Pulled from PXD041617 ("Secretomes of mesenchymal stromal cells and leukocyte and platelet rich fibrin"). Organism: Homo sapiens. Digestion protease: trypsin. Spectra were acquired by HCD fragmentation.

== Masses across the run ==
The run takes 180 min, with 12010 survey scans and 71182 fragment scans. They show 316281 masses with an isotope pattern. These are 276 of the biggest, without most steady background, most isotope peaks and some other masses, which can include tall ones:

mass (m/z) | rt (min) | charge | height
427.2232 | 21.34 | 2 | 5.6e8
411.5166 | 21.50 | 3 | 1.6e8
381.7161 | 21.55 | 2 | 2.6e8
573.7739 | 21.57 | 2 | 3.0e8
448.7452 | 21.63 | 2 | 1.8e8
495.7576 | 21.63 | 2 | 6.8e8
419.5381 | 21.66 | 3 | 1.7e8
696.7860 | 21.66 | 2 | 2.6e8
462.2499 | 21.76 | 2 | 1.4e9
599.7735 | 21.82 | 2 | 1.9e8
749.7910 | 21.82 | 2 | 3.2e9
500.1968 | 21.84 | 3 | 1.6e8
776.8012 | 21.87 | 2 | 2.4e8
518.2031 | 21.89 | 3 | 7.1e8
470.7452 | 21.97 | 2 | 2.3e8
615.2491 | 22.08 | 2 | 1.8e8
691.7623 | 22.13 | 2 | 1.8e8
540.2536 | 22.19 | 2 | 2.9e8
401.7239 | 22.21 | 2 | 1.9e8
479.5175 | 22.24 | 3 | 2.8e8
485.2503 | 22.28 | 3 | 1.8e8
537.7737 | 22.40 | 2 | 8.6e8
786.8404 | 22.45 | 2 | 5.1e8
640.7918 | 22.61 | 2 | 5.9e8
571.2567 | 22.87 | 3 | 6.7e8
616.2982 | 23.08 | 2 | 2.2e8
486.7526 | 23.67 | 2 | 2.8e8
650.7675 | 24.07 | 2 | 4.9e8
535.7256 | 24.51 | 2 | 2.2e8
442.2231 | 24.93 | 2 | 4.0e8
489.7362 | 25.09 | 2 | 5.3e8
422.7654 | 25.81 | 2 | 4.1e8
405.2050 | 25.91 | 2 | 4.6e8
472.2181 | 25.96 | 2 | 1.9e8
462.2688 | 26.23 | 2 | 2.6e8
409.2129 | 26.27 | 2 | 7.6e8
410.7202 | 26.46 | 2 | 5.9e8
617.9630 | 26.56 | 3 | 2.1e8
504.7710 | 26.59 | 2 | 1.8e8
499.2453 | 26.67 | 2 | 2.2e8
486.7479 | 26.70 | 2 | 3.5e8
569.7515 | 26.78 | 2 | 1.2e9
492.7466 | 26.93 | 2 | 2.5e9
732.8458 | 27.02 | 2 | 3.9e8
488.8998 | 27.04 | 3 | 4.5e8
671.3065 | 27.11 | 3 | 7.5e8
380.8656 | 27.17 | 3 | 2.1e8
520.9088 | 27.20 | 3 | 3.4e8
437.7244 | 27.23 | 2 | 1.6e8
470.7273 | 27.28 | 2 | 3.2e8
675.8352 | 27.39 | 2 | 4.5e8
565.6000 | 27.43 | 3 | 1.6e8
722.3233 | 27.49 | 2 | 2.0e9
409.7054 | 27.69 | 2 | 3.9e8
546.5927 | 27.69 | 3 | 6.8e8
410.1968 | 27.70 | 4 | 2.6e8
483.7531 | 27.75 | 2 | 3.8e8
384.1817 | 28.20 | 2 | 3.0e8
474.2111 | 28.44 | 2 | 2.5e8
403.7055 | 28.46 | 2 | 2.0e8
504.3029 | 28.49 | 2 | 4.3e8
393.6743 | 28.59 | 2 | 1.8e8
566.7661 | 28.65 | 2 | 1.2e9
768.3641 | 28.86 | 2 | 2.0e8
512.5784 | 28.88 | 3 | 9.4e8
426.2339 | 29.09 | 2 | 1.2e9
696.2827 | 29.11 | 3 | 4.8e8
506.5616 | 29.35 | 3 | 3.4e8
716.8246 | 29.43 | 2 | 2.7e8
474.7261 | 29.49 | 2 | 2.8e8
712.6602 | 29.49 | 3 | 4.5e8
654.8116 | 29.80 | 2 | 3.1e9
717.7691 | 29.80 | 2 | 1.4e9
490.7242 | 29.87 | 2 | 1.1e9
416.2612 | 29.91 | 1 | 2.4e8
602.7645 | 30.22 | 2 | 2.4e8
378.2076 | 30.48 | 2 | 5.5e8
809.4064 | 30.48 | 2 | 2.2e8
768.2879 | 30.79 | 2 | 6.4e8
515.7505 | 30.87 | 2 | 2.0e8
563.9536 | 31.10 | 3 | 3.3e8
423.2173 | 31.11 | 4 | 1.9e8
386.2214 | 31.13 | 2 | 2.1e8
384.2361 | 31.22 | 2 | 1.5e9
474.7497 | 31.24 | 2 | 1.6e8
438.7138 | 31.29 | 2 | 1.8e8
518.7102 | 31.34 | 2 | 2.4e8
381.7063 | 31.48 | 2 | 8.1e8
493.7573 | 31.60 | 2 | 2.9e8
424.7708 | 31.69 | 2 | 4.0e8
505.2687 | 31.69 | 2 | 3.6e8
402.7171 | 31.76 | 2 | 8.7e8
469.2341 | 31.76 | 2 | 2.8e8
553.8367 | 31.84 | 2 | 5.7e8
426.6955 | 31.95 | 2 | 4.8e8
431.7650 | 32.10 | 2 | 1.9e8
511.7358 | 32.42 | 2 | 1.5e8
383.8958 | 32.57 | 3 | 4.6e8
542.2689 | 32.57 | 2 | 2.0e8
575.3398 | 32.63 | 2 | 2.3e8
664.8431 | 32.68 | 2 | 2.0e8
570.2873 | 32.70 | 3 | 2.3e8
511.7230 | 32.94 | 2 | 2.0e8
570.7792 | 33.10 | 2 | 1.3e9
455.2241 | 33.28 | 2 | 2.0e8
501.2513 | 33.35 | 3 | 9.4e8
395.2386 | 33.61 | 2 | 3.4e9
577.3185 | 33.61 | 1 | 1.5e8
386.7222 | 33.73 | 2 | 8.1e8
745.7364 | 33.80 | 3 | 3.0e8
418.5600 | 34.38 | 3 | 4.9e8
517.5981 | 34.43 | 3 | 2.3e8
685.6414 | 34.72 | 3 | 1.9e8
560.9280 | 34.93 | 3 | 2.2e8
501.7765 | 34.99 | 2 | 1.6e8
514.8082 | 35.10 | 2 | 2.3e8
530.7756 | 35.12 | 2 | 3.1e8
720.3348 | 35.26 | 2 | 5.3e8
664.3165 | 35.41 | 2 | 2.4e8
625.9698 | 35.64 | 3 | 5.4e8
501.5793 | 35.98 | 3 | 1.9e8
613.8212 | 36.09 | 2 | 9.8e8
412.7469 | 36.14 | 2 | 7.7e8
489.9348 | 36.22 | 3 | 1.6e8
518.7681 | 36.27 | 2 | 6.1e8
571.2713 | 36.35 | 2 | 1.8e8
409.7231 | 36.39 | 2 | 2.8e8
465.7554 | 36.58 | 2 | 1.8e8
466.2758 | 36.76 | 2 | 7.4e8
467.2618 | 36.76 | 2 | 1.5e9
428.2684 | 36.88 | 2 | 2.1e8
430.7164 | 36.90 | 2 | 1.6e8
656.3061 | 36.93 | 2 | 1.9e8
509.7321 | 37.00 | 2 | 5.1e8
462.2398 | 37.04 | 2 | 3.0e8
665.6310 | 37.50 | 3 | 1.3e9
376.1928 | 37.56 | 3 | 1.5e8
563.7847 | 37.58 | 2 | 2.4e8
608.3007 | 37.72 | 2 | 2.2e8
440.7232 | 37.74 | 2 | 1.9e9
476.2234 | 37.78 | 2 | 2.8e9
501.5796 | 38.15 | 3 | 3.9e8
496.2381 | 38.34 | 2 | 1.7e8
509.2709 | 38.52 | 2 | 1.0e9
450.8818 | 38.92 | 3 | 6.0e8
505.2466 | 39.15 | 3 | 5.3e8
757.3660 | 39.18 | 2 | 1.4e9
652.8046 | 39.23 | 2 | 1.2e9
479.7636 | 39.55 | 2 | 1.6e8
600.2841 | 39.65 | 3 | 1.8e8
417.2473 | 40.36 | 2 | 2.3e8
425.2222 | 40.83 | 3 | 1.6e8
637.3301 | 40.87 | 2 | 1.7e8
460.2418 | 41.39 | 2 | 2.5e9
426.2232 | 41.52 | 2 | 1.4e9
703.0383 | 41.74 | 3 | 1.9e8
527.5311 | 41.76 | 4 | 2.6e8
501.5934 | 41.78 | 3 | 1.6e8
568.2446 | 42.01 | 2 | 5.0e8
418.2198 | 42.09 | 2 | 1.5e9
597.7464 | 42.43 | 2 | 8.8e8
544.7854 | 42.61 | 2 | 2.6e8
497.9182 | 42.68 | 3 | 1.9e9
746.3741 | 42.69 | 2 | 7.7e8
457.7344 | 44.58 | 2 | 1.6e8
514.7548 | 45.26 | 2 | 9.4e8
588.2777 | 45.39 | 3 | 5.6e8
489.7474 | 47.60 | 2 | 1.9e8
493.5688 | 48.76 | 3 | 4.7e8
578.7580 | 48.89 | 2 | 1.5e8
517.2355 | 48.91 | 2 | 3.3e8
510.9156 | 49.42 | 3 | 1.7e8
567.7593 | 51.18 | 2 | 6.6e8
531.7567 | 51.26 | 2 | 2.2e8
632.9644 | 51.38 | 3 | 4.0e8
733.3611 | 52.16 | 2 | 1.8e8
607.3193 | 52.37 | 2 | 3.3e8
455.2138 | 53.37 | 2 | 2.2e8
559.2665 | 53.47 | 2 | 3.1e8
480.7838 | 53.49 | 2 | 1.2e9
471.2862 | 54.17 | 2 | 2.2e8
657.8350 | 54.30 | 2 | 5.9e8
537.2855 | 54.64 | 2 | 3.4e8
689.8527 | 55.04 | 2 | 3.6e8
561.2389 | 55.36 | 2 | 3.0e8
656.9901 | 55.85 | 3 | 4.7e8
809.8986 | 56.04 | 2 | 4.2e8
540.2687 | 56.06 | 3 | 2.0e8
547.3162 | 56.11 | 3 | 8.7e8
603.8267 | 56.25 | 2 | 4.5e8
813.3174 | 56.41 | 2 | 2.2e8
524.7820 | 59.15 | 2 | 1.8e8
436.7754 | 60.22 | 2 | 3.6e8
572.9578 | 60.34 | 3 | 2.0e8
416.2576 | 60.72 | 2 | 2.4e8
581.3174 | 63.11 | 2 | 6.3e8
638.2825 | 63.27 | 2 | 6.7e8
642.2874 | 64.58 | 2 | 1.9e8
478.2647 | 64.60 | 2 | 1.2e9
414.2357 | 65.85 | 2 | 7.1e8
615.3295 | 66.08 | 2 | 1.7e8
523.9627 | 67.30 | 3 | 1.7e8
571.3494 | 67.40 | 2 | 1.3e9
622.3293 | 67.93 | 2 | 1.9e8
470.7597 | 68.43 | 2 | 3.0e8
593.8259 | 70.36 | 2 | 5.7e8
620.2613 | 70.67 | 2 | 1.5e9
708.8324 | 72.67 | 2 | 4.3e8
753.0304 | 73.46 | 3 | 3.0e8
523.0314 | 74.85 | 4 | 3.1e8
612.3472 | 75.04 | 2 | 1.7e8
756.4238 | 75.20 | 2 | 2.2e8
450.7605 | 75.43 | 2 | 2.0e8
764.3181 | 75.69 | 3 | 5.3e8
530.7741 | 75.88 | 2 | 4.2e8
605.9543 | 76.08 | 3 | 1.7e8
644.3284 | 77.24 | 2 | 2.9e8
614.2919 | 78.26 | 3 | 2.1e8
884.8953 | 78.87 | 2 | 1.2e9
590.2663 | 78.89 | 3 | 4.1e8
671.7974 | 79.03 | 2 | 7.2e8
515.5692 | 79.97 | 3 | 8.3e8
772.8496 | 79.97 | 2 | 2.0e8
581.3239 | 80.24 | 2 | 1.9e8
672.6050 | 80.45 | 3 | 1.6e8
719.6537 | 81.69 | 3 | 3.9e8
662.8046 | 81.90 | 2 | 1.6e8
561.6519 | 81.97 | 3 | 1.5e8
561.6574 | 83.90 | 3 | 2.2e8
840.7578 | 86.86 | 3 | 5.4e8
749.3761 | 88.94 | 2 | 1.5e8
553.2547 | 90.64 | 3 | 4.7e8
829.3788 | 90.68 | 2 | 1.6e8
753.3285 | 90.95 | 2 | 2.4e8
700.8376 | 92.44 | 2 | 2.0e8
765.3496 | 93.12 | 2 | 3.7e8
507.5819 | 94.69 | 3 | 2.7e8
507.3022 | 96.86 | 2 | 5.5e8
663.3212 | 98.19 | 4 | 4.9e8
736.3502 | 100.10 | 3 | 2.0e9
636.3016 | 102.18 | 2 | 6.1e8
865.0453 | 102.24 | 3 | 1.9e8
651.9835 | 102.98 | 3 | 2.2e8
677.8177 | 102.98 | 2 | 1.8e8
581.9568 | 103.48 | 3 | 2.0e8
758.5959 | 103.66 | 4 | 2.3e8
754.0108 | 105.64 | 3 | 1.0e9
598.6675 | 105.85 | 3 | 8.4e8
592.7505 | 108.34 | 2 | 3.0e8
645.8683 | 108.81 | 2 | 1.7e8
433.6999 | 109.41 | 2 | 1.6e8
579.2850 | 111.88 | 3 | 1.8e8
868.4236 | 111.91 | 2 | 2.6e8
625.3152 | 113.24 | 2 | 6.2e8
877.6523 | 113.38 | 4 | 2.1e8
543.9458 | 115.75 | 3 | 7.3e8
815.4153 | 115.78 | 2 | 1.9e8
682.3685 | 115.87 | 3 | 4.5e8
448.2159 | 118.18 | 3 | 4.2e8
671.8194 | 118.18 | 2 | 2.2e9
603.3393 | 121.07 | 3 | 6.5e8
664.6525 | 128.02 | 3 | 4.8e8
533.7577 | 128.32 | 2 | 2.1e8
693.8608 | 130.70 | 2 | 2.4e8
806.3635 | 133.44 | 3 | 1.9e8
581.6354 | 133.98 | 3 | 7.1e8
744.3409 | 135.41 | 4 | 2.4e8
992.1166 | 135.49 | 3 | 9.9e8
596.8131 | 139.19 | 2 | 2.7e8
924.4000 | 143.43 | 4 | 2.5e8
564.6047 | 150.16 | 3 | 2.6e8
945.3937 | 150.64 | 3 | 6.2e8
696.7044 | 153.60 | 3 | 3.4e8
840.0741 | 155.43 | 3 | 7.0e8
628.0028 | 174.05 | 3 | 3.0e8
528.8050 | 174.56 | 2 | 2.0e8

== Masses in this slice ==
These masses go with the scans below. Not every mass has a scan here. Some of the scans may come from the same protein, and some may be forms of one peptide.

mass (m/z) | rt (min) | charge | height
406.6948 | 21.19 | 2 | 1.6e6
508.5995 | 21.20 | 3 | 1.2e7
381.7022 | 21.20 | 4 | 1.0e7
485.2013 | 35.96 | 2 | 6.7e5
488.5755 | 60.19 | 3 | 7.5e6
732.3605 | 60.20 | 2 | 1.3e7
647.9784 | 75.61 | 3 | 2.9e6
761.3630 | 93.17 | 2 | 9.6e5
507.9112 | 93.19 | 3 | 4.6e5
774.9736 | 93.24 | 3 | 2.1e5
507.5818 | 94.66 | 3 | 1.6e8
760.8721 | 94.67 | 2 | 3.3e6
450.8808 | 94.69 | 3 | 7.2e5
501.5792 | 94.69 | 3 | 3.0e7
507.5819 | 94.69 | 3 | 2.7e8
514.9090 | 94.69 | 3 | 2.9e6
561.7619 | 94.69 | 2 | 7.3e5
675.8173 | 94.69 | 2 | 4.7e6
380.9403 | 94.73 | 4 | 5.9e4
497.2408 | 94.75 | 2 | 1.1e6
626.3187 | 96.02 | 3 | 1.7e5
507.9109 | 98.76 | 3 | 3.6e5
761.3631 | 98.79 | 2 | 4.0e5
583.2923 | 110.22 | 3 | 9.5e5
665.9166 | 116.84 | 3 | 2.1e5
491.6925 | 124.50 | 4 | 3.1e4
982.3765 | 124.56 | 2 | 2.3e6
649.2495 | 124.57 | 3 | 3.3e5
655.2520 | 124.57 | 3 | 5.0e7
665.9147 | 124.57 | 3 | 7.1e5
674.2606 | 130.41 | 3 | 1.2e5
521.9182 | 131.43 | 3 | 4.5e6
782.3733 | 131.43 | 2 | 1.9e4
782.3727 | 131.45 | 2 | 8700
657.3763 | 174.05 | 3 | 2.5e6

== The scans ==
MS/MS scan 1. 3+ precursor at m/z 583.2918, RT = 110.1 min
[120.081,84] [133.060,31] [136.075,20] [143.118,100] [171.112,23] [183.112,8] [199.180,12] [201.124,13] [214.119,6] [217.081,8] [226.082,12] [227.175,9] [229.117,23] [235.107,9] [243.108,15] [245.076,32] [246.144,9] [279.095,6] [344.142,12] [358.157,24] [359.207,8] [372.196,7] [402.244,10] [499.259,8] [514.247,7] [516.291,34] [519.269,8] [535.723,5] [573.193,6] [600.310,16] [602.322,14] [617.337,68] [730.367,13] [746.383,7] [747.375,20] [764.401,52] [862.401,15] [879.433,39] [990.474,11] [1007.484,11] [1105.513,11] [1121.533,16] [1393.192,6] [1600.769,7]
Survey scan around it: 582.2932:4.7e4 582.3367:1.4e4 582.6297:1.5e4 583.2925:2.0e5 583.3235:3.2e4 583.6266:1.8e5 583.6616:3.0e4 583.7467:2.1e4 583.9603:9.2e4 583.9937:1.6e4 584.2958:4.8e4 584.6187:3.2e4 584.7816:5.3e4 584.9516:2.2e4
Identified fragments:
y1	133.060
y2	246.144
y3	402.244
y4	516.291
y5	617.337
y6	764.401
y7	879.433
y8	1007.484
y9	1121.533
b2	171.112
y2-NH3	229.117
y4-NH3	499.259
y5-NH3	600.310
y6-H2O	746.383
y6-NH3	747.375
y7-NH3	862.401
y8-NH3	990.474
a2	143.118
LI-CO internal	199.180
VN internal	214.119
DE-CO internal	217.081
LI internal	227.175
NQ internal	243.108
DE internal	245.076
DEV internal	344.142
IDE internal	358.157
TNR internal	372.196
FTNR internal	519.269
immonium F	120.081
Ranking:
1. GLIDEVNQDFTNRIN - confident, 99%

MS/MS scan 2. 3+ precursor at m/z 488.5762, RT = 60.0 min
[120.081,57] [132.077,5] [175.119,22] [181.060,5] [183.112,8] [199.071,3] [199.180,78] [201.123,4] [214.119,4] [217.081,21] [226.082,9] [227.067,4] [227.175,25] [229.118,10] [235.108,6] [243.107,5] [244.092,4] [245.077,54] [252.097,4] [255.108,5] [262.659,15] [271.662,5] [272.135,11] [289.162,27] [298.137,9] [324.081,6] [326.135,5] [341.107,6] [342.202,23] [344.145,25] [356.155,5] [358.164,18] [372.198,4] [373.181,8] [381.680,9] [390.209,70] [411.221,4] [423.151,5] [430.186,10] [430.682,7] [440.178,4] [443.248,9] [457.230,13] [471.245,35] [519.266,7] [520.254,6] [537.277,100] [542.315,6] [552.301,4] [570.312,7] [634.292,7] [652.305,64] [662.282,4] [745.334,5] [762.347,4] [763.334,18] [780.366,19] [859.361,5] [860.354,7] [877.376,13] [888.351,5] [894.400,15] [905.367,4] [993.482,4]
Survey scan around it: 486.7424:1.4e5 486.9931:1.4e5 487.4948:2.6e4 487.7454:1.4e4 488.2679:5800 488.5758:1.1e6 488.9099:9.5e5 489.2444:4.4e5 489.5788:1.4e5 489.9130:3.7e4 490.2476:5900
Identified fragments:
y1	175.119
y2	289.162
y3	390.209
y4	537.277
y5	652.305
y6	780.366
y7	894.400
y8	993.482
b2	227.175
b3	342.202
b4	471.245
b5	570.312
y2-NH3	272.135
y3-H2O	372.198
y3-NH3	373.181
y4-H2O	519.266
y4-NH3	520.254
y5-H2O	634.292
y6-H2O	762.347
y6-NH3	763.334
y6-H2O²⁺	381.680
y7-NH3	877.376
b5-H2O	552.301
a2	199.180
a4	443.248
a5	542.315
ID-CO internal	201.123
VN internal	214.119
DE-CO internal	217.081
DE-H2O internal	227.067
ID internal	229.118
NQ internal	243.107
QD internal	244.092
DE internal	245.077
DEV-H2O internal	326.135
DEV internal	344.145
IDE internal	358.164
IDEV internal	457.230
immonium F	120.081
Ranking:
1. LIDEVNQDFTNR - confident, 99%

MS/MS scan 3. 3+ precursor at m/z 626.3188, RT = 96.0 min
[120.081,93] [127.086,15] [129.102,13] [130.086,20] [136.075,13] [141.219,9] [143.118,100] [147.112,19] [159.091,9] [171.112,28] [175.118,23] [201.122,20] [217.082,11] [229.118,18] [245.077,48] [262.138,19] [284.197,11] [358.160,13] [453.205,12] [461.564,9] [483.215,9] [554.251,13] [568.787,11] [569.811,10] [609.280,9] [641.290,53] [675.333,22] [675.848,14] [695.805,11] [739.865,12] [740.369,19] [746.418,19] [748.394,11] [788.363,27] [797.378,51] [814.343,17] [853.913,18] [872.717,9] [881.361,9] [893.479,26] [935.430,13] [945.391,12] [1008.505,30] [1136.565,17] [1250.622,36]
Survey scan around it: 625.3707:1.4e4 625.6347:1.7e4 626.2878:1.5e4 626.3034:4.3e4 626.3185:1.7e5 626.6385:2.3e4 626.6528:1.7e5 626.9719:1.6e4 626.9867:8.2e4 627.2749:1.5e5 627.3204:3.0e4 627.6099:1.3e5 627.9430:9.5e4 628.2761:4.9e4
Compared with scan 1, this peptide measures about 129.08 Da heavier. The peaks in common include that scan's b2. Shifted by that mass: scan 1's y1 to 262.138 (y2 here), y5 to 746.418 (y6 here), y6 to 893.479 (y7 here), y7 to 1008.505 (y8 here), y8 to 1136.565 (y9 here).
Identified fragments:
y1	147.112
y2	262.138
y6	746.418
y7	893.479
y8	1008.505
y9	1136.565
y9²⁺	568.787
y10	1250.622
y11²⁺	675.333
y12²⁺	739.865
y13²⁺	797.378
y14²⁺	853.913
b2	171.112
b3	284.197
y1-H2O	129.102
y1-NH3	130.086
y13-H2O²⁺	788.363
a2	143.118
ID-CO internal	201.122
DE-CO internal	217.082
ID internal	229.118
DE internal	245.077
IDE internal	358.160
immonium F	120.081
y12²⁺ M+1	740.369
Ranking:
1. GLIDEVNQDFTNRIN(+0.98)K - probable, 90%
2. GLIDEVNQDFTN(+0.98)RINK - unlikely, 5%
Too few site-determining ions to place the modification firmly.

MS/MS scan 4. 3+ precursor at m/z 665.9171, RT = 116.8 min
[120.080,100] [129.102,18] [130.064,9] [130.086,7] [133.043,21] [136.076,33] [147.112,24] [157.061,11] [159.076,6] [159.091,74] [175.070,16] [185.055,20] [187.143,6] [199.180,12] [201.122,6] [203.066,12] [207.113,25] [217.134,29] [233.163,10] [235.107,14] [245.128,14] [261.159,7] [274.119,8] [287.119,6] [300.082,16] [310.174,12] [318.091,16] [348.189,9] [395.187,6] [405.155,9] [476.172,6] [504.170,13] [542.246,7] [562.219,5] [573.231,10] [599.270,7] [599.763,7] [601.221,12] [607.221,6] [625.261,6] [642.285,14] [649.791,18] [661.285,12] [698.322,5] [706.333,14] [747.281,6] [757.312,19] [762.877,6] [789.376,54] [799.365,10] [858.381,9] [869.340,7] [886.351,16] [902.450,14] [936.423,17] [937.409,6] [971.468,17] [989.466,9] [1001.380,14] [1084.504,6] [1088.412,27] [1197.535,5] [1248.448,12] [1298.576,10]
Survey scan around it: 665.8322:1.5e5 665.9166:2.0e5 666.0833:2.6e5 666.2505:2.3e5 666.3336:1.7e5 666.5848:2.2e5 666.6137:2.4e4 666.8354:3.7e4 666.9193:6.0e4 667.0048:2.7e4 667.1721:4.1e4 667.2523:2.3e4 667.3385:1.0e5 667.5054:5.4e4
Identified fragments:
y1	147.112
y2	310.174
y4	642.285
y5	757.312
y6	886.351
y7	1001.380
y8	1088.412
y9	1248.448
b2	203.066
b3	318.091
b4	504.170
b5	601.221
y1-H2O	129.102
y1-NH3	130.086
y4-NH3	625.261
b2-H2O	185.055
b3-H2O	300.082
a2	175.070
a4	476.172
a5	573.231
PF-CO internal	217.134
PF internal	245.128
PFC(+57.02) internal	405.155
immonium F	120.080
immonium C(cam)	133.043
immonium Y	136.076
immonium W	159.091
Ranking:
1. DSDWPFC(+57.02)SDEDW(+31.99)NYK - probable, 90%

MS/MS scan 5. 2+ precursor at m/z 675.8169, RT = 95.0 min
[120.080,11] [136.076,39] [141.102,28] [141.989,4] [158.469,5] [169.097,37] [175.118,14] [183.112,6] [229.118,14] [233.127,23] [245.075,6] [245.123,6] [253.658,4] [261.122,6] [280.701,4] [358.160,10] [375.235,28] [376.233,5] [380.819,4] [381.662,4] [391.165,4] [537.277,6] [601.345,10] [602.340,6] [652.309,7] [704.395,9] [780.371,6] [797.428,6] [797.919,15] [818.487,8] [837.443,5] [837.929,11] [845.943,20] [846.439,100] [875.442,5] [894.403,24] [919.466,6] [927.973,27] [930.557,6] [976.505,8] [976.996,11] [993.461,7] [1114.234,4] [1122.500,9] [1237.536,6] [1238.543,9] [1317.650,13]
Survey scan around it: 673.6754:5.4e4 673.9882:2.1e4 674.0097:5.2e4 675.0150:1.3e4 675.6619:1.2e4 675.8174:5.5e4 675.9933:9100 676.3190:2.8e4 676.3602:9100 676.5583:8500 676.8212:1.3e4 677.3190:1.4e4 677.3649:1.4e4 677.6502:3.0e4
Against scan 2, this peptide measures about 113.09 Da lighter. Shared peaks include that scan's y1, y4, y5, y6, y7 and y8. Moved by the same mass: that scan's b3 to 229.118 (b2 here), b4 to 358.160 (b3 here).
Identified fragments:
y1	175.118
y4	537.277
y5	652.309
y6	780.371
y7	894.403
y8	993.461
y9	1122.500
y10	1237.536
b2	229.118
b3	358.160
immonium F	120.080
y10 M+1	1238.543
Ranking:
1. IDEVNQDFTNR - confident, 99%

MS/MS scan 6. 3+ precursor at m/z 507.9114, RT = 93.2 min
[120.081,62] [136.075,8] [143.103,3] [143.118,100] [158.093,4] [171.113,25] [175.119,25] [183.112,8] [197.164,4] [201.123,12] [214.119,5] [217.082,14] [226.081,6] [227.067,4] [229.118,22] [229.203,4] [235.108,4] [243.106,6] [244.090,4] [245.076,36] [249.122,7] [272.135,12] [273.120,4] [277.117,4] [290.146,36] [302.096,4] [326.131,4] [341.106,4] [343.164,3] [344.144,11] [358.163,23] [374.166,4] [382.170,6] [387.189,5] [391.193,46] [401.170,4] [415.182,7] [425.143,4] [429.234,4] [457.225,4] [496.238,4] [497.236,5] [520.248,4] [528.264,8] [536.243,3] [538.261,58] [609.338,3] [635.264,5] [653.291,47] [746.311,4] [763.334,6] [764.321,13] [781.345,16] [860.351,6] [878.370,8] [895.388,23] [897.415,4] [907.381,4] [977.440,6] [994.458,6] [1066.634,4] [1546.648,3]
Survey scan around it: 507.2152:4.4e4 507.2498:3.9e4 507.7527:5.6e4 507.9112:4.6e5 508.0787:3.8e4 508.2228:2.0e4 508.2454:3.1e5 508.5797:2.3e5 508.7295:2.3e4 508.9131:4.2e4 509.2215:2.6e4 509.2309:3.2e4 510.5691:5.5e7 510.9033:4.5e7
Against scan 3, this peptide measures about 355.22 Da lighter. The peaks in common include scan 3's b2. Shifted by that mass: scan 3's y6 to 391.193 (y3 here), y7 to 538.261 (y4 here), y8 to 653.291 (y5 here), y9 to 781.345 (y6 here), y10 to 895.388 (y7 here).
Identified fragments:
y1	175.119
y2	290.146
y3	391.193
y4	538.261
y5	653.291
y6	781.345
y7	895.388
y8	994.458
b2	171.113
b5	528.264
y1-NH3	158.093
y2-H2O	272.135
y2-NH3	273.120
y3-NH3	374.166
y4-H2O	520.248
y6-H2O	763.334
y6-NH3	764.321
y6-H2O²⁺	382.170
y7-NH3	878.370
y8-NH3	977.440
a2	143.118
ID-CO internal	201.123
VN internal	214.119
TN(+0.98) internal	217.082
DE-H2O internal	227.067
ID internal	229.118
NQ internal	243.106
DE internal	245.076
FT internal	249.122
DEV internal	344.144
IDE internal	358.163
immonium F	120.081
Ranking:
1. GLIDEVNQDFTN(+0.98)R - confident, 99%

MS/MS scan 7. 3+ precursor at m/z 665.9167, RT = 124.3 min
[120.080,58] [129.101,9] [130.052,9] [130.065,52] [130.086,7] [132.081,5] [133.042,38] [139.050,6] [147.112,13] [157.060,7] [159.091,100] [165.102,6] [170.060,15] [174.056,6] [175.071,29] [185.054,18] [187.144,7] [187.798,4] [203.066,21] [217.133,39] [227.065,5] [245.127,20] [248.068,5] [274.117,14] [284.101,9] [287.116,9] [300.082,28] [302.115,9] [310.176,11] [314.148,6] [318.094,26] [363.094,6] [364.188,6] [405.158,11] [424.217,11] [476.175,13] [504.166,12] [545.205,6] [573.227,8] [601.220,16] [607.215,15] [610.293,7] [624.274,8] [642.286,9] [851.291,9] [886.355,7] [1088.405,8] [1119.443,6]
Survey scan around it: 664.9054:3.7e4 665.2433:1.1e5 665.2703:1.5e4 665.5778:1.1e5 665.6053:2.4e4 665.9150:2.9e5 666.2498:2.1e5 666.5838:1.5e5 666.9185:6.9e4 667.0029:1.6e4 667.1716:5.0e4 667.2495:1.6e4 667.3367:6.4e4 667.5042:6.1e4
The same precursor as scan 4, but 8 min later. Shared peaks include scan 4's b3, b4, b5, y1, y2, y4, y6 and y8.
Identified fragments:
y1	147.112
y2	310.176
y3	424.217
y4	642.286
y6	886.355
y8	1088.405
b2	203.066
b3	318.094
b4	504.166
b5	601.220
y1-H2O	129.101
y1-NH3	130.086
y4-H2O	624.274
b2-H2O	185.054
b3-H2O	300.082
a2	175.071
a4	476.175
a5	573.227
PF-CO internal	217.133
PF internal	245.127
C(+57.02)S internal	248.068
C(+57.02)SD internal	363.094
PFC(+57.02) internal	405.158
PFC(+57.02)SD internal	607.215
immonium F	120.080
immonium C(cam)	133.042
immonium W	159.091
Ranking:
1. DSDWPFC(+57.02)SDEDW(+31.99)NYK - probable, 90%

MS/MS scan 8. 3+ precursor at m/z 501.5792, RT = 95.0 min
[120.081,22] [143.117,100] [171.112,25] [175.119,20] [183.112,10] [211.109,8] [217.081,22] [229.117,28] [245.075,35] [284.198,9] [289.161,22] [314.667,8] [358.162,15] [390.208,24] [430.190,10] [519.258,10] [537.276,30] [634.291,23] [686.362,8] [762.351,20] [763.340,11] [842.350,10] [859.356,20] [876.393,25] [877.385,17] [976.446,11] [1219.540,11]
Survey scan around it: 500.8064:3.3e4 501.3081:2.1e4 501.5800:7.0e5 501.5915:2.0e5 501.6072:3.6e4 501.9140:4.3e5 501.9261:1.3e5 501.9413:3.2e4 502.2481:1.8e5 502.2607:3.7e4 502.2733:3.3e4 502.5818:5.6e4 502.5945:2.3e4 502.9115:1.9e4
Against scan 6, the neutral mass is about 19.00 Da lighter. Shared peaks include that scan's b2 and y1. Moved by the same mass: scan 6's y5 to 634.291, y6 to 762.351, y7 to 876.393.
Identified fragments:
y1	175.119
y2	289.161
y3	390.208
y4	537.276
y5	634.291
y6	762.351
y7	876.393
y10	1219.540
b2	171.112
b3	284.198
y7-NH3²⁺	430.190
a2	143.117
DE-CO internal	217.081
ID internal	229.117
DE internal	245.075
IDE internal	358.162
immonium F	120.081
Ranking:
1. GLIDEVNQD(-18.01)FTNR - probable, 90%

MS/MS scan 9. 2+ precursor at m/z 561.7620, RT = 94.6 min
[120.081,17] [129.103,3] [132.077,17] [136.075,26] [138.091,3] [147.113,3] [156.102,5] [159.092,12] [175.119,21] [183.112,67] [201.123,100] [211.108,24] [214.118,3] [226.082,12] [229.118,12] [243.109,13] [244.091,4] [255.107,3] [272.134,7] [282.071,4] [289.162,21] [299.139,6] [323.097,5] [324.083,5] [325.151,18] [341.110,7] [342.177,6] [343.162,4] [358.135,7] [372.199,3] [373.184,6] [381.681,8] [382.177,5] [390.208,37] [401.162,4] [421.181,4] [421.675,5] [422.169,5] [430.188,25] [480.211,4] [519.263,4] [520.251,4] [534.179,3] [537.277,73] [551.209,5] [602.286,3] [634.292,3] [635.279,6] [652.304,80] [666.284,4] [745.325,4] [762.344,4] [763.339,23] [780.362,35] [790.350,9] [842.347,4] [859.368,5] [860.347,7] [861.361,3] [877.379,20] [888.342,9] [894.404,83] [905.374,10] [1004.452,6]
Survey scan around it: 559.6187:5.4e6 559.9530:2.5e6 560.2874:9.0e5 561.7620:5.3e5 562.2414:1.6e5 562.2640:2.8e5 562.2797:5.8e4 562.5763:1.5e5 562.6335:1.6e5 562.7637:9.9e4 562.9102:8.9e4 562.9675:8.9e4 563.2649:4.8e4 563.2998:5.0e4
Relative to scan 5, the neutral mass is about 228.11 Da lighter. The two peak together, so the shorter may have broken off the longer in the ion source. Shared peaks include scan 5's y1, y4, y5, y6 and y7.
Identified fragments:
y1	175.119
y2	289.162
y3	390.208
y4	537.277
y5	652.304
y6	780.362
y7	894.404
b2	229.118
b3	343.162
y2-NH3	272.134
y3-H2O	372.199
y3-NH3	373.184
y4-H2O	519.263
y4-NH3	520.251
y5-H2O	634.292
y5-NH3	635.279
y6-NH3	763.339
y6-H2O²⁺	381.681
y7-NH3	877.379
b2-H2O	211.108
b3-H2O	325.151
a2	201.123
VN internal	214.118
NQ internal	243.109
QD internal	244.091
VNQ internal	342.177
NQD internal	358.135
immonium F	120.081
Ranking:
1. EVNQDFTNR - confident, 99%

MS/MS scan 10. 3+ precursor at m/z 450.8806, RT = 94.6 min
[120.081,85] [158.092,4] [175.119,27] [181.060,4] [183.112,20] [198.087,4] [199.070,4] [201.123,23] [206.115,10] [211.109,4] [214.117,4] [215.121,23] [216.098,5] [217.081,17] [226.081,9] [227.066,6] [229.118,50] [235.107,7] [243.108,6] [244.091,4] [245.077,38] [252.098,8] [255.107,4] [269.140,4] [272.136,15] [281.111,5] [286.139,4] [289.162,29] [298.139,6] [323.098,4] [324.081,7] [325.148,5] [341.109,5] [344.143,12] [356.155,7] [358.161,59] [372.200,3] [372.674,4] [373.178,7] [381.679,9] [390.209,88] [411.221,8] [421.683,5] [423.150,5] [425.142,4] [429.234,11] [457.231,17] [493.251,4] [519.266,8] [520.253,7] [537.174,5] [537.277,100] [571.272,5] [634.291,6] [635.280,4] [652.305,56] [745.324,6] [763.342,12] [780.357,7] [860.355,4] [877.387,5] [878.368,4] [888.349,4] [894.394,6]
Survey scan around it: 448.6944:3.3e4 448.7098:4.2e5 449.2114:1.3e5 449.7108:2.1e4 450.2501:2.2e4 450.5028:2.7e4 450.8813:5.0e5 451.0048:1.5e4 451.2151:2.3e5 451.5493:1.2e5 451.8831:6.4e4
Same neutral mass as scan 5, in a different charge state and at about the same time. Recurring here: scan 5's b2, b3, y1, y4, y5 and y6.
Identified fragments:
y1	175.119
y2	289.162
y3	390.209
y4	537.277
y4²⁺	269.140
y5	652.305
y6	780.357
b2	229.118
b3	358.161
b4	457.231
b5	571.272
y1-NH3	158.092
y2-NH3	272.136
y3-H2O	372.200
y3-NH3	373.178
y4-H2O	519.266
y4-NH3	520.253
y5-H2O	634.291
y5-NH3	635.280
y6-NH3	763.342
y6-H2O²⁺	381.679
y7-NH3	877.387
b2-H2O	211.109
a2	201.123
a4	429.234
TN-H2O internal	198.087
VN internal	214.117
TN internal	216.098
DE-CO internal	217.081
DE-H2O internal	227.066
NQ internal	243.108
QD internal	244.091
DE internal	245.077
DEV internal	344.143
immonium F	120.081
Ranking:
1. IDEVNQDFTNR - confident, 99%

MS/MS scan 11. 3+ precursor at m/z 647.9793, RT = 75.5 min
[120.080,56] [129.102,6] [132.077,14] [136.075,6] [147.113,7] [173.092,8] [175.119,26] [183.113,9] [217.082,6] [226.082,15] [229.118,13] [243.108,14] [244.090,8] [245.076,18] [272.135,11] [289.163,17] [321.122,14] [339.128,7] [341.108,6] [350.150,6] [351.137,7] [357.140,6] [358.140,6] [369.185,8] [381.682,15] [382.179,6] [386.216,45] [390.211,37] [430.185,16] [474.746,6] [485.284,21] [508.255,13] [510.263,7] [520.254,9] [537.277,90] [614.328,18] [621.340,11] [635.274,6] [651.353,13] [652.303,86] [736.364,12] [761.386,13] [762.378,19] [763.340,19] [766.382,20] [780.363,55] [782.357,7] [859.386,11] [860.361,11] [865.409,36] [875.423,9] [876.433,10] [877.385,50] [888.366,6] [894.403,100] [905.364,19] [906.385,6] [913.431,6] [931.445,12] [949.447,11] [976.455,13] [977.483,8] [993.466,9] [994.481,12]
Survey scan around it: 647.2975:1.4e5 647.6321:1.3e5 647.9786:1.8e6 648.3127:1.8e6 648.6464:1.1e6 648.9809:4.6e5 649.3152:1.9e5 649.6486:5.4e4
Relative to scan 2, the neutral mass is about 478.21 Da heavier. Shared peaks include that scan's y1, y2, y3, y4, y5, y6, y7 and y8. Shifted by that mass: that scan's b4 to 949.447 (b7 here).
Identified fragments:
y1	175.119
y2	289.163
y3	390.211
y4	537.277
y5	652.303
y6	780.363
y7	894.403
y8	993.466
b7	949.447
y2-NH3	272.135
y4-NH3	520.254
y5-NH3	635.274
y6-NH3	763.340
y6-H2O²⁺	381.682
y7-NH3	877.385
y8-NH3	976.455
b7-H2O	931.445
DE-CO internal	217.082
ID internal	229.118
NQ internal	243.108
QD internal	244.090
DE internal	245.076
immonium F	120.080
Ranking:
1. MK(+162.05)GLIDEVNQDFTNR - probable, 85%
2. something unlisted - unlikely, 15%

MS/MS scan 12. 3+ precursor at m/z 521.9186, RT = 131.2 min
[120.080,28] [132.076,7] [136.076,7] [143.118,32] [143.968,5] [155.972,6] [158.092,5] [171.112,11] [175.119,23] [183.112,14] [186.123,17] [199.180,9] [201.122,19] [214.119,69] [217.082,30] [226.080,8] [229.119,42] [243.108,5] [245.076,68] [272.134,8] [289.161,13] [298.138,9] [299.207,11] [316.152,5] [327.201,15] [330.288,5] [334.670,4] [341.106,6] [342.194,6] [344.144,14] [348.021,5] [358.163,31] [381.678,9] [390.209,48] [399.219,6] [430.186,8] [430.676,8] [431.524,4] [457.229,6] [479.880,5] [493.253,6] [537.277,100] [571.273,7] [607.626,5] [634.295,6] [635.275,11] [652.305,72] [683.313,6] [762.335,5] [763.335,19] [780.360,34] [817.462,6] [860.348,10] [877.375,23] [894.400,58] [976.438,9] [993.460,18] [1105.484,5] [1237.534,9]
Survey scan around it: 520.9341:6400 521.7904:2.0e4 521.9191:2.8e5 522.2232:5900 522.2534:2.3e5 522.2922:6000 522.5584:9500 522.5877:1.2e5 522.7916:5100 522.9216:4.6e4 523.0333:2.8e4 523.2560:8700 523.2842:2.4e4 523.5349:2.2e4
Relative to scan 8, the neutral mass is about 61.02 Da heavier. Recurring here: that scan's y1, y2, y3 and y4.
Identified fragments:
y1	175.119
y2	289.161
y3	390.209
y4	537.277
y5	652.305
y6	780.360
y7	894.400
y8	993.460
y10	1237.534
b2	214.119
b3	327.201
b5	571.273
y1-NH3	158.092
y2-NH3	272.134
y5-H2O	634.295
y5-NH3	635.275
y6-NH3	763.335
y6-H2O²⁺	381.678
y7-NH3	877.375
y8-NH3	976.438
y9-NH3	1105.484
a2	186.123
a3	299.207
ID-CO internal	201.122
DE-CO internal	217.082
ID internal	229.119
NQ internal	243.108
DE internal	245.076
DEV internal	344.144
IDE internal	358.163
IDEV internal	457.229
immonium F	120.080
Ranking:
1. (+43.01)-GLIDEVNQDFTNR - probable, 85%
2. something unlisted - unlikely, 15%

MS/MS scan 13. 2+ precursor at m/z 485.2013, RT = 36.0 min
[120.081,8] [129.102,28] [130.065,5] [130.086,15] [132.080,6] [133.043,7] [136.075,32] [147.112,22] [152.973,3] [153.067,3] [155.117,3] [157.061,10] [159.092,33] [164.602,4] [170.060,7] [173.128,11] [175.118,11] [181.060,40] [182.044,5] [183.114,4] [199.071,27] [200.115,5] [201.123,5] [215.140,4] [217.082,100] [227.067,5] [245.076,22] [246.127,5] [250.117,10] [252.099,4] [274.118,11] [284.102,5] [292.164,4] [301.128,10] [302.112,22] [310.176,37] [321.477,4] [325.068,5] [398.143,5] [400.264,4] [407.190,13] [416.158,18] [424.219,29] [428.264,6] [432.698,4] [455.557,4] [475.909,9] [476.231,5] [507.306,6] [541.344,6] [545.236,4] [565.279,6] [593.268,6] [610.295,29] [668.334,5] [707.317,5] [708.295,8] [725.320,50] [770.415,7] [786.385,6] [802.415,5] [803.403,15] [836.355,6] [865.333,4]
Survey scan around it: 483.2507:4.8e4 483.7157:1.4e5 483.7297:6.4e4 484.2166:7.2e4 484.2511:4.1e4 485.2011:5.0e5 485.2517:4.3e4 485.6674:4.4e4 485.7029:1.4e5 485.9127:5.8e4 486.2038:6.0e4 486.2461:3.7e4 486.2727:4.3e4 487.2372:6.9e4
Relative to scan 7, the neutral mass is about 1026.34 Da lighter. Shared peaks include that scan's y1, y2 and y3.
Identified fragments:
y1	147.112
y2	310.176
y3	424.219
y4	610.295
y5	725.320
b2	245.076
y1-H2O	129.102
y1-NH3	130.086
y2-H2O	292.164
y3-NH3	407.190
y4-NH3	593.268
y5-H2O	707.317
y5-NH3	708.295
y6-H2O	836.355
b2-H2O	227.067
a2	217.082
DW-CO internal	274.118
WN internal	301.128
DW internal	302.112
immonium Y	136.075
immonium W	159.092
Ranking:
1. DEDWNYK - confident, 99%

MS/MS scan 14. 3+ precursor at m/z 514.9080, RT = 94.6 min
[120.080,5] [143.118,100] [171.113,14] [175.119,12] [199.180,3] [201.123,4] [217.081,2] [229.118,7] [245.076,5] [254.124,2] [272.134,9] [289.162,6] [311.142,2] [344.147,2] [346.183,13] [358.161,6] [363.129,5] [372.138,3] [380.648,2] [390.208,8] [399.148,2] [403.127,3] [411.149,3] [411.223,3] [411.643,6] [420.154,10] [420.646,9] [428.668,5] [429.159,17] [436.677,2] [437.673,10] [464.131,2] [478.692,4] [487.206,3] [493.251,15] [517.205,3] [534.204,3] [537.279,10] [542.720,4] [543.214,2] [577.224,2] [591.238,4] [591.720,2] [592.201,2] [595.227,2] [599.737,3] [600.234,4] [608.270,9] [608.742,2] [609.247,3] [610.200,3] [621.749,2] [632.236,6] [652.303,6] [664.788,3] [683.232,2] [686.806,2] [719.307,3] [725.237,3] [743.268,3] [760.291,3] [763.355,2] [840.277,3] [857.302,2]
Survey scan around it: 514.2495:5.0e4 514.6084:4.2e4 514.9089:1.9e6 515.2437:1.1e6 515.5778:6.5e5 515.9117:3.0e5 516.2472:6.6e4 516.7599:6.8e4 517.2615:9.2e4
Relative to scan 12, this peptide measures about 21.03 Da lighter. The peaks in common include that scan's y1, y2, y3, y4 and y5.
Identified fragments:
y1	175.119
y2	289.162
y3	390.208
y4	537.279
y5	652.303
y11²⁺	686.806
b2	171.113
b7	763.355
y2-NH3	272.134
y10-NH3²⁺	621.749
a2	143.118
EV-CO internal	201.123
EV internal	229.118
immonium F	120.080
Ranking:
1. GLIDEVNQDFTNR, carrying a sodium ion in place of a proton (+21.982 Da) at an undetermined site - probable, 90%

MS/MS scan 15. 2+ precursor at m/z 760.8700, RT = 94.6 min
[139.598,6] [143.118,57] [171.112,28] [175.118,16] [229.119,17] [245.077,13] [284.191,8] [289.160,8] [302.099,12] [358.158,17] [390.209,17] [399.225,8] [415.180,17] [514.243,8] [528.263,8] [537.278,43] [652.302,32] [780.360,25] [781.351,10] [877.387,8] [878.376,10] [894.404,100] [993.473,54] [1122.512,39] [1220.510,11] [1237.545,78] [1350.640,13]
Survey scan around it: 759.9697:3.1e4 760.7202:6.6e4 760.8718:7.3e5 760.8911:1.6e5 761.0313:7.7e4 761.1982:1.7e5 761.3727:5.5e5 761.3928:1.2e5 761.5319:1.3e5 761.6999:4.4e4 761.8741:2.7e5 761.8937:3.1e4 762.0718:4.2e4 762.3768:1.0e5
Against scan 6, this peptide measures about 0.99 Da lighter. Recurring here: that scan's b2, b5 and y1. Shifted by that mass: scan 6's y2 to 289.160, y3 to 390.209, y4 to 537.278, y5 to 652.302, y6 to 780.360.
Identified fragments:
y1	175.118
y2	289.160
y3	390.209
y4	537.278
y5	652.302
y6	780.360
y7	894.404
y8	993.473
y9	1122.512
y10	1237.545
y11	1350.640
b2	171.112
b3	284.191
b4	399.225
b5	528.263
y7-NH3	877.387
y10-NH3	1220.510
a2	143.118
ID internal	229.119
DE internal	245.077
IDE internal	358.158
Ranking:
1. GLIDEVNQDFTNR - confident, 99%

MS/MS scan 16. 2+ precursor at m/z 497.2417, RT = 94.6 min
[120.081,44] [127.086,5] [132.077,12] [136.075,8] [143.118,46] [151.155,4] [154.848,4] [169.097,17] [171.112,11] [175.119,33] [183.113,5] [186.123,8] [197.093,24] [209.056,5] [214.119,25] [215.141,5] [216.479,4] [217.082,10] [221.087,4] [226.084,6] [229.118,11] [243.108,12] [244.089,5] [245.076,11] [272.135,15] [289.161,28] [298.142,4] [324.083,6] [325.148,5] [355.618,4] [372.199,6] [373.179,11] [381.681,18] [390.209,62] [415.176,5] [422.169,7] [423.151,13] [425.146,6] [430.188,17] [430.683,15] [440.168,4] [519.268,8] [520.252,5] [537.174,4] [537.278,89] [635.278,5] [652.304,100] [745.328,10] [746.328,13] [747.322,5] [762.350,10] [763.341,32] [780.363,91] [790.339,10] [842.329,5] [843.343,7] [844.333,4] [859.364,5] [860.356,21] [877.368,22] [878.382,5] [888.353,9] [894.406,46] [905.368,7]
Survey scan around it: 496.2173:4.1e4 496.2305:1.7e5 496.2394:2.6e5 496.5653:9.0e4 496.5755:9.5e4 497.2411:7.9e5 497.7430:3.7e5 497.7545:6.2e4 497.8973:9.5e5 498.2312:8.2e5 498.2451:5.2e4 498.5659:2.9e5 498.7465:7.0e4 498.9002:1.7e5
Against scan 9, this peptide measures about 129.04 Da lighter. The peaks in common include that scan's y1, y2, y3, y4, y5, y6 and y7. Moved by the same mass: that scan's b3 to 214.119 (b2 here).
Identified fragments:
y1	175.119
y2	289.161
y3	390.209
y4	537.278
y5	652.304
y6	780.363
y7	894.406
b2	214.119
y2-NH3	272.135
y3-H2O	372.199
y3-NH3	373.179
y4-H2O	519.268
y4-NH3	520.252
y5-NH3	635.278
y6-H2O	762.350
y6-NH3	763.341
y6-H2O²⁺	381.681
b2-NH3	197.093
b3-NH3	325.148
a2	186.123
NQ internal	243.108
immonium F	120.081
Ranking:
1. VNQDFTNR - confident, 99%

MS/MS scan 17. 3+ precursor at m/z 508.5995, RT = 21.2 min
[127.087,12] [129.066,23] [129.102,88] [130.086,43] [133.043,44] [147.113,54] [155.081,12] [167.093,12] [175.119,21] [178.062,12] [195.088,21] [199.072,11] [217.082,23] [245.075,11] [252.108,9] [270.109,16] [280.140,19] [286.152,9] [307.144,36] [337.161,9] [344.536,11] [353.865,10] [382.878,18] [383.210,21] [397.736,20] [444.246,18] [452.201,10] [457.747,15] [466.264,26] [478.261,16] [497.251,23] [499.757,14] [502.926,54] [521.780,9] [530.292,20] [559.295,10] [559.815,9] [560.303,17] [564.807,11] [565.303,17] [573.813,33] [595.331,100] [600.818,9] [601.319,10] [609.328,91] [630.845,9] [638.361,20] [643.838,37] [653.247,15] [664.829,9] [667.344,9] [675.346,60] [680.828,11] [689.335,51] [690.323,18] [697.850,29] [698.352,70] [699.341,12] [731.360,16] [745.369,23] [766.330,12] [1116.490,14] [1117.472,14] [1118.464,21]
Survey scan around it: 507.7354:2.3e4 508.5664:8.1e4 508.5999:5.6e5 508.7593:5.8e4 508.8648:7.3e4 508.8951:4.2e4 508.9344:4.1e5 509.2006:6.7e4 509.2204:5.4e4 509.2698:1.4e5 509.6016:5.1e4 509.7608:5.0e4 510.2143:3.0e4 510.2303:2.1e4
Identified fragments:
y1	147.113
y2	307.144
b2	155.081
b6	638.361
b7²⁺	397.736
b8²⁺	466.264
b9²⁺	530.292
b10²⁺	573.813
b11²⁺	609.328
b12²⁺	689.335
y1-H2O	129.102
y1-NH3	130.086
b8-NH3²⁺	457.747
b9-NH3²⁺	521.780
b10-H2O²⁺	564.807
b10-NH3²⁺	565.303
b11-NH3²⁺	600.818
b12-NH3²⁺	680.828
a2	127.087
precursor-NH3³⁺	502.926
immonium C(cam)	133.043
b11-NH3²⁺ M+1	601.319
Ranking:
1. GPRVVERHQSAC(+57.02)K - confident, 99%

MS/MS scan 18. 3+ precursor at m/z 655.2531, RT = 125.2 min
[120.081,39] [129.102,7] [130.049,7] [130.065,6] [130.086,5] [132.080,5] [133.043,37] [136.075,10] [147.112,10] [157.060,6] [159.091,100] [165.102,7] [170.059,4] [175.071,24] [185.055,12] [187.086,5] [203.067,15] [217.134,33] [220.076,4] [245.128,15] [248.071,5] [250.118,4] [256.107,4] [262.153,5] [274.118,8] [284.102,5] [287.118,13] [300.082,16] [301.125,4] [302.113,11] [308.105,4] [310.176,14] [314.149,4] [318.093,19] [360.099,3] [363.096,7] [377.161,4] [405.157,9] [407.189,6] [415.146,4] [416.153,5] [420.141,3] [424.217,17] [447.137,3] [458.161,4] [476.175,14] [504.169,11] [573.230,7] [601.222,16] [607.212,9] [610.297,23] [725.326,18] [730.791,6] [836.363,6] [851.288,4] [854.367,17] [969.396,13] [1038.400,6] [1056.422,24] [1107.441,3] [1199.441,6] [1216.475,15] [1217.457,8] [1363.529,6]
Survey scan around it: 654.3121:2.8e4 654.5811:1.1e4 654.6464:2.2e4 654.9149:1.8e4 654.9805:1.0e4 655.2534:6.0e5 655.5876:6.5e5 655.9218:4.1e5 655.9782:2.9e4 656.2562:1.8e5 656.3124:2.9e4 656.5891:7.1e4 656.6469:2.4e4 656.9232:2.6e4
Relative to scan 7, the neutral mass is about 31.99 Da lighter. Recurring here: scan 7's b2, b3, b4, b5, y1, y2 and y3. Shifted by that mass: scan 7's y4 to 610.297, y6 to 854.367, y8 to 1056.422.
Identified fragments:
y1	147.112
y2	310.176
y3	424.217
y4	610.297
y5	725.326
y6	854.367
y7	969.396
y8	1056.422
y9	1216.475
y10	1363.529
y11²⁺	730.791
b2	203.067
b3	318.093
b4	504.169
b5	601.222
y1-H2O	129.102
y1-NH3	130.086
y3-NH3	407.189
y6-H2O	836.363
y8-H2O	1038.400
y9-NH3	1199.441
b2-H2O	185.055
b3-H2O	300.082
a2	175.071
a4	476.175
a5	573.230
PF-CO internal	217.134
C(+57.02)S-CO internal	220.076
PF internal	245.128
C(+57.02)S internal	248.071
DW-CO internal	274.118
DW internal	302.113
FC(+57.02) internal	308.105
C(+57.02)SD internal	363.096
PFC(+57.02) internal	405.157
DWN internal	416.153
SDED internal	447.137
immonium F	120.081
immonium C(cam)	133.043
immonium Y	136.075
immonium W	159.091
Ranking:
1. DSDWPFC(+57.02)SDEDWNYK - confident, 99%

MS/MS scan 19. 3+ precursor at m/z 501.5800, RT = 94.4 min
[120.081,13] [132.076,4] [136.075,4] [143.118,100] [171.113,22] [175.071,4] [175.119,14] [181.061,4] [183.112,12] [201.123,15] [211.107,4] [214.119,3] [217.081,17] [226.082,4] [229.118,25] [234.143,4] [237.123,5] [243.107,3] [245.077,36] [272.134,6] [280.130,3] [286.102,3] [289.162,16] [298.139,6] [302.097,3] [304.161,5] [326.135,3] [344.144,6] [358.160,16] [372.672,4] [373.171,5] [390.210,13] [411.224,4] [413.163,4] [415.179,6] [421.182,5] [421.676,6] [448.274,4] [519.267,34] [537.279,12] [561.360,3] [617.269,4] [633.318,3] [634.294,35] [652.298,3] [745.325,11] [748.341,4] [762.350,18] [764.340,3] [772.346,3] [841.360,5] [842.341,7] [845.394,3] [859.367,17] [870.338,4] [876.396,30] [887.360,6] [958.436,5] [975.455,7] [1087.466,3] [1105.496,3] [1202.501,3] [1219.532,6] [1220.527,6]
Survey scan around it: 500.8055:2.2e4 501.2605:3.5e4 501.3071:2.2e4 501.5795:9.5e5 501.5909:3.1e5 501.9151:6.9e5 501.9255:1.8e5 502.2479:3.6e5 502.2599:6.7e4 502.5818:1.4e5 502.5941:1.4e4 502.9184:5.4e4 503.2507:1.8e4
Identified fragments: no assignments
Ranking: none found

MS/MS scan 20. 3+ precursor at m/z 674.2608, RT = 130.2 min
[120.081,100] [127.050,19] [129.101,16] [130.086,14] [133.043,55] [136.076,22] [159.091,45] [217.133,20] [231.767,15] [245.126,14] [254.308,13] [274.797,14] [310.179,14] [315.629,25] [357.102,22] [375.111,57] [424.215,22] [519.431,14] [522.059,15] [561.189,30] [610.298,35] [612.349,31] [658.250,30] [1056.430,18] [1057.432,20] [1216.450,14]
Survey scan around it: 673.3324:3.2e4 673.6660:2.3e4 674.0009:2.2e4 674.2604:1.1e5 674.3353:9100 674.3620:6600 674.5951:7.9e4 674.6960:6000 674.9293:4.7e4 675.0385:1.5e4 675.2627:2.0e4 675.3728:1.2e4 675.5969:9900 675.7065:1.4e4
Against scan 18, this peptide measures about 57.02 Da heavier. Recurring here: scan 18's y2, y3, y4, y8 and y9. Shifted by that mass: scan 18's b3 to 375.111, b4 to 561.189, b5 to 658.250.
Identified fragments:
y2	310.179
y3	424.215
y4	610.298
y8	1056.430
y9	1216.450
b3	375.111
b4	561.189
b5	658.250
y1-H2O	129.101
y1-NH3	130.086
b3-H2O	357.102
PF-CO internal	217.133
PF internal	245.126
immonium F	120.081
immonium C(cam)	133.043
immonium Y	136.076
immonium W	159.091
y8 M+1	1057.432
Ranking:
1. (+57.02)-DSDWPFC(+57.02)SDEDWNYK - likely, 70%
2. something unlisted - unlikely, 30%

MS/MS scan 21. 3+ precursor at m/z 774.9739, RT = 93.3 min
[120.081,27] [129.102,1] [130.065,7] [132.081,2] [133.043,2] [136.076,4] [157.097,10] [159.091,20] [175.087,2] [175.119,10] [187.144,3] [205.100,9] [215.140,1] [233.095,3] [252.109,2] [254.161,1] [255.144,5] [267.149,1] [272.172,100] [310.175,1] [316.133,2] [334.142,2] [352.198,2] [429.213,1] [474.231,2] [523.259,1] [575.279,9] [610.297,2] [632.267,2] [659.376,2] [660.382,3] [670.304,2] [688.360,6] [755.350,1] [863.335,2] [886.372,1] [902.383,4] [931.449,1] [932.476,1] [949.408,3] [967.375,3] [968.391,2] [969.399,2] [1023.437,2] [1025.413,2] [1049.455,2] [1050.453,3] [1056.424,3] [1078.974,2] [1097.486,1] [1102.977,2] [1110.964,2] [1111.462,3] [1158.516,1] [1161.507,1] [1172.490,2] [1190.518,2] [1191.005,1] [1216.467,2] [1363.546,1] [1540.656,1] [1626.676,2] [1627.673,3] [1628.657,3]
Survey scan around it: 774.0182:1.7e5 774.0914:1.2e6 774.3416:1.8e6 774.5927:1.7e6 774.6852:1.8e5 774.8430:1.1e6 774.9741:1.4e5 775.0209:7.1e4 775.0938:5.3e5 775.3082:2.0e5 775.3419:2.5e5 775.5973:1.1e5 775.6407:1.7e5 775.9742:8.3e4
Against scan 18, this peptide measures about 359.16 Da heavier. Recurring here: scan 18's y2, y4, y7, y8, y9 and y10. Moved by the same mass: that scan's b4 to 863.335 (b7 here).
Identified fragments:
y2	310.175
y4	610.297
y7	969.399
y8	1056.424
y9	1216.467
y10	1363.546
b7	863.335
y1-H2O	129.102
y12-H2O	1628.657
immonium F	120.081
immonium C(cam)	133.043
immonium Y	136.076
immonium W	159.091
Ranking:
1. AC(+57.02)KDSDWPFC(+57.02)SDEDWNYK - probable, 90%

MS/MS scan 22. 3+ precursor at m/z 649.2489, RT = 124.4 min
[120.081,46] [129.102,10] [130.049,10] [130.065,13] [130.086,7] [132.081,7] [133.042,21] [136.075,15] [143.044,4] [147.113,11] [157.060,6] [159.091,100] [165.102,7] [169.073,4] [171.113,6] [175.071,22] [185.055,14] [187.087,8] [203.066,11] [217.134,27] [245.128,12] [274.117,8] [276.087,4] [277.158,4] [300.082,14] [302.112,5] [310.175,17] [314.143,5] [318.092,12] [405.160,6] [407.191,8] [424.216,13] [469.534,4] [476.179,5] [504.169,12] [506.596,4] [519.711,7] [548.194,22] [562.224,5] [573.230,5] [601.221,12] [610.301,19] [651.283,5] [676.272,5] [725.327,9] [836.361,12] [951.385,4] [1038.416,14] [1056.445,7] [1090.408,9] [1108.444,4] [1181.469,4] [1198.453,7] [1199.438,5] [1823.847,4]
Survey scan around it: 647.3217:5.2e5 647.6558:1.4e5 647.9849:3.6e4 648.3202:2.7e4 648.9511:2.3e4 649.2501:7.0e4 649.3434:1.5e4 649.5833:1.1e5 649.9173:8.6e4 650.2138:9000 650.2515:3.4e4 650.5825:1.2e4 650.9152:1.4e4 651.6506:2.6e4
Against scan 18, the neutral mass is about 18.01 Da lighter. Shared peaks include scan 18's b3, b4, b5, y1, y2, y3, y4 and y5. Shifted by that mass: scan 18's y6 to 836.361, y7 to 951.385, y8 to 1038.416, y9 to 1198.453.
Identified fragments:
y1	147.113
y2	310.175
y3	424.216
y4	610.301
y5	725.327
y6	836.361
y7	951.385
y8	1038.416
y8²⁺	519.711
y9	1198.453
b2	203.066
b3	318.092
b4	504.169
b5	601.221
y1-H2O	129.102
y1-NH3	130.086
y3-NH3	407.191
b2-H2O	185.055
b3-H2O	300.082
a2	175.071
a4	476.179
a5	573.230
PF-CO internal	217.134
PF internal	245.128
DW-CO internal	274.117
DW internal	302.112
PFC(+57.02) internal	405.160
immonium F	120.081
immonium C(cam)	133.042
immonium Y	136.075
immonium W	159.091
Ranking:
1. DSDWPFC(+57.02)SDE(-18.01)DWNYK - possible, 50%
2. DSDWPFC(+57.02)SD(-18.01)EDWNYK - unlikely, 30%
3. something unlisted - unlikely, 20%
Too few site-determining ions to place the modification firmly.

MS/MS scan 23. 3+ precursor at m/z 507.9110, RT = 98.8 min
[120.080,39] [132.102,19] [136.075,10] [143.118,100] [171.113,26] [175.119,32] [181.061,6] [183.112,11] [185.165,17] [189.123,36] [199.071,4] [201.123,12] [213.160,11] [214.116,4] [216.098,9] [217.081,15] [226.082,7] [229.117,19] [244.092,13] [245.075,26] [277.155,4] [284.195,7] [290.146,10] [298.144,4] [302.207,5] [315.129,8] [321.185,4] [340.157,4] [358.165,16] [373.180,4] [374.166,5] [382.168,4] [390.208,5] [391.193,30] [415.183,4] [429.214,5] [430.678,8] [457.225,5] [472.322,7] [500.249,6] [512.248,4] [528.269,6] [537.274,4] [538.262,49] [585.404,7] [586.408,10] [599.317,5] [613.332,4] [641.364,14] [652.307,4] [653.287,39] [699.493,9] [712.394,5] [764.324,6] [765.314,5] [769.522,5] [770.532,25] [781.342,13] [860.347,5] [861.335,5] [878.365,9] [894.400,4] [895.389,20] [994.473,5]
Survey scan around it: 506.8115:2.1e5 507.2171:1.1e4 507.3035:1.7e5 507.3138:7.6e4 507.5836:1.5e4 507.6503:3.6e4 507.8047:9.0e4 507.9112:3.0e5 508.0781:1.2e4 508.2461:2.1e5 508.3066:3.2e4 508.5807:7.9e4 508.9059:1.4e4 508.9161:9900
Same precursor as scan 6, but 6 min later. Shared peaks include scan 6's b5, y1, y2, y3, y4, y5, y6 and y7.
Identified fragments:
y1	175.119
y2	290.146
y3	391.193
y4	538.262
y5	653.287
y6	781.342
y7	895.389
b2	171.113
b3	284.195
b5	528.269
y3-H2O	373.180
y3-NH3	374.166
y6-NH3	764.324
y6-H2O²⁺	382.168
y7-NH3	878.365
a2	143.118
TN(+0.98)-H2O internal	199.071
ID-CO internal	201.123
VN internal	214.116
QD-CO internal	216.098
TN(+0.98) internal	217.081
ID internal	229.117
QD internal	244.092
DE internal	245.075
immonium F	120.080
Ranking:
1. GLIDEVNQDFTN(+0.98)R - confident, 99%

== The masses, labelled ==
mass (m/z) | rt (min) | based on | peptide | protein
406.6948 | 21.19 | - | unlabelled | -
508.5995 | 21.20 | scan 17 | GPRVVERHQSAC(+57.02)K | FGA
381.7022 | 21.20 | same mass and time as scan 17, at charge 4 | GPRVVERHQSAC(+57.02)K | FGA
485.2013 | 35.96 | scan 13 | DEDWNYK | FGA
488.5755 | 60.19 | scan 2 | LIDEVNQDFTNR | FGA
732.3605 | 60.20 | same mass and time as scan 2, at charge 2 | LIDEVNQDFTNR | FGA
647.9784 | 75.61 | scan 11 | MK(+162.05)GLIDEVNQDFTNR | FGA
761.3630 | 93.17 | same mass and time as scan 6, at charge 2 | GLIDEVNQDFTN(+0.98)R | FGA
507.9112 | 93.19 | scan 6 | GLIDEVNQDFTN(+0.98)R | FGA
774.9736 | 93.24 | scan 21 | AC(+57.02)KDSDWPFC(+57.02)SDEDWNYK | FGA
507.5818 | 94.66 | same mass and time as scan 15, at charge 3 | GLIDEVNQDFTNR | FGA
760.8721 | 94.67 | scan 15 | GLIDEVNQDFTNR | FGA
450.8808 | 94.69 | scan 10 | IDEVNQDFTNR | FGA
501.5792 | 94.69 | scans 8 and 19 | GLIDEVNQD(-18.01)FTNR | FGA
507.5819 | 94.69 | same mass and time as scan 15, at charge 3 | GLIDEVNQDFTNR | FGA
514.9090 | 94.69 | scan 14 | GLIDEVNQDFTNR plus a sodium ion in place of a proton (+21.982 Da), site not determined | FGA
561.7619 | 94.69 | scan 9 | EVNQDFTNR | FGA
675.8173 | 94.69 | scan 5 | IDEVNQDFTNR | FGA
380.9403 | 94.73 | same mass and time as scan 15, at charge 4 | GLIDEVNQDFTNR | FGA
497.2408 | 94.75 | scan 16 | VNQDFTNR | FGA
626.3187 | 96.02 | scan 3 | GLIDEVNQDFTNRIN(+0.98)K (site uncertain) | FGA
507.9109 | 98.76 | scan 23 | GLIDEVNQDFTN(+0.98)R | FGA
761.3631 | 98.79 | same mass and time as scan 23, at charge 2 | GLIDEVNQDFTN(+0.98)R | FGA
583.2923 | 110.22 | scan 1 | GLIDEVNQDFTNRIN | FGA
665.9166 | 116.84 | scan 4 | DSDWPFC(+57.02)SDEDW(+31.99)NYK | FGA
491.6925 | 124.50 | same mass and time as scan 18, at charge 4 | DSDWPFC(+57.02)SDEDWNYK | FGA
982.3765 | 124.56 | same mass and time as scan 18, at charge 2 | DSDWPFC(+57.02)SDEDWNYK | FGA
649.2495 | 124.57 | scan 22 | DSDWPFC(+57.02)SDE(-18.01)DWNYK (uncertain) | FGA, if the peptide is right
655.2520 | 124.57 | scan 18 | DSDWPFC(+57.02)SDEDWNYK | FGA
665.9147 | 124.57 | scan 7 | DSDWPFC(+57.02)SDEDW(+31.99)NYK | FGA
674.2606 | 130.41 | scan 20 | (+57.02)-DSDWPFC(+57.02)SDEDWNYK (uncertain) | FGA, if the peptide is right
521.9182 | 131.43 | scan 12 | (+43.01)-GLIDEVNQDFTNR | FGA
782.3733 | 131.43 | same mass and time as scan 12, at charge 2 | (+43.01)-GLIDEVNQDFTNR | FGA
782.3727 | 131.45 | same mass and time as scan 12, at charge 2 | (+43.01)-GLIDEVNQDFTNR | FGA
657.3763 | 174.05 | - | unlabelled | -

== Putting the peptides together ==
- Scans 1, 2, 3, 4, 5, 6, 7, 8, 9, 10, 11, 12, 13, 14, 15, 16, 17, 18, 21 and 23: 12 peptides of Fibrinogen alpha chain (FGA, P02671). These scans cover residues 36-63 and 70-87 of its 866 residues. Scans 20 and 22 may belong here too.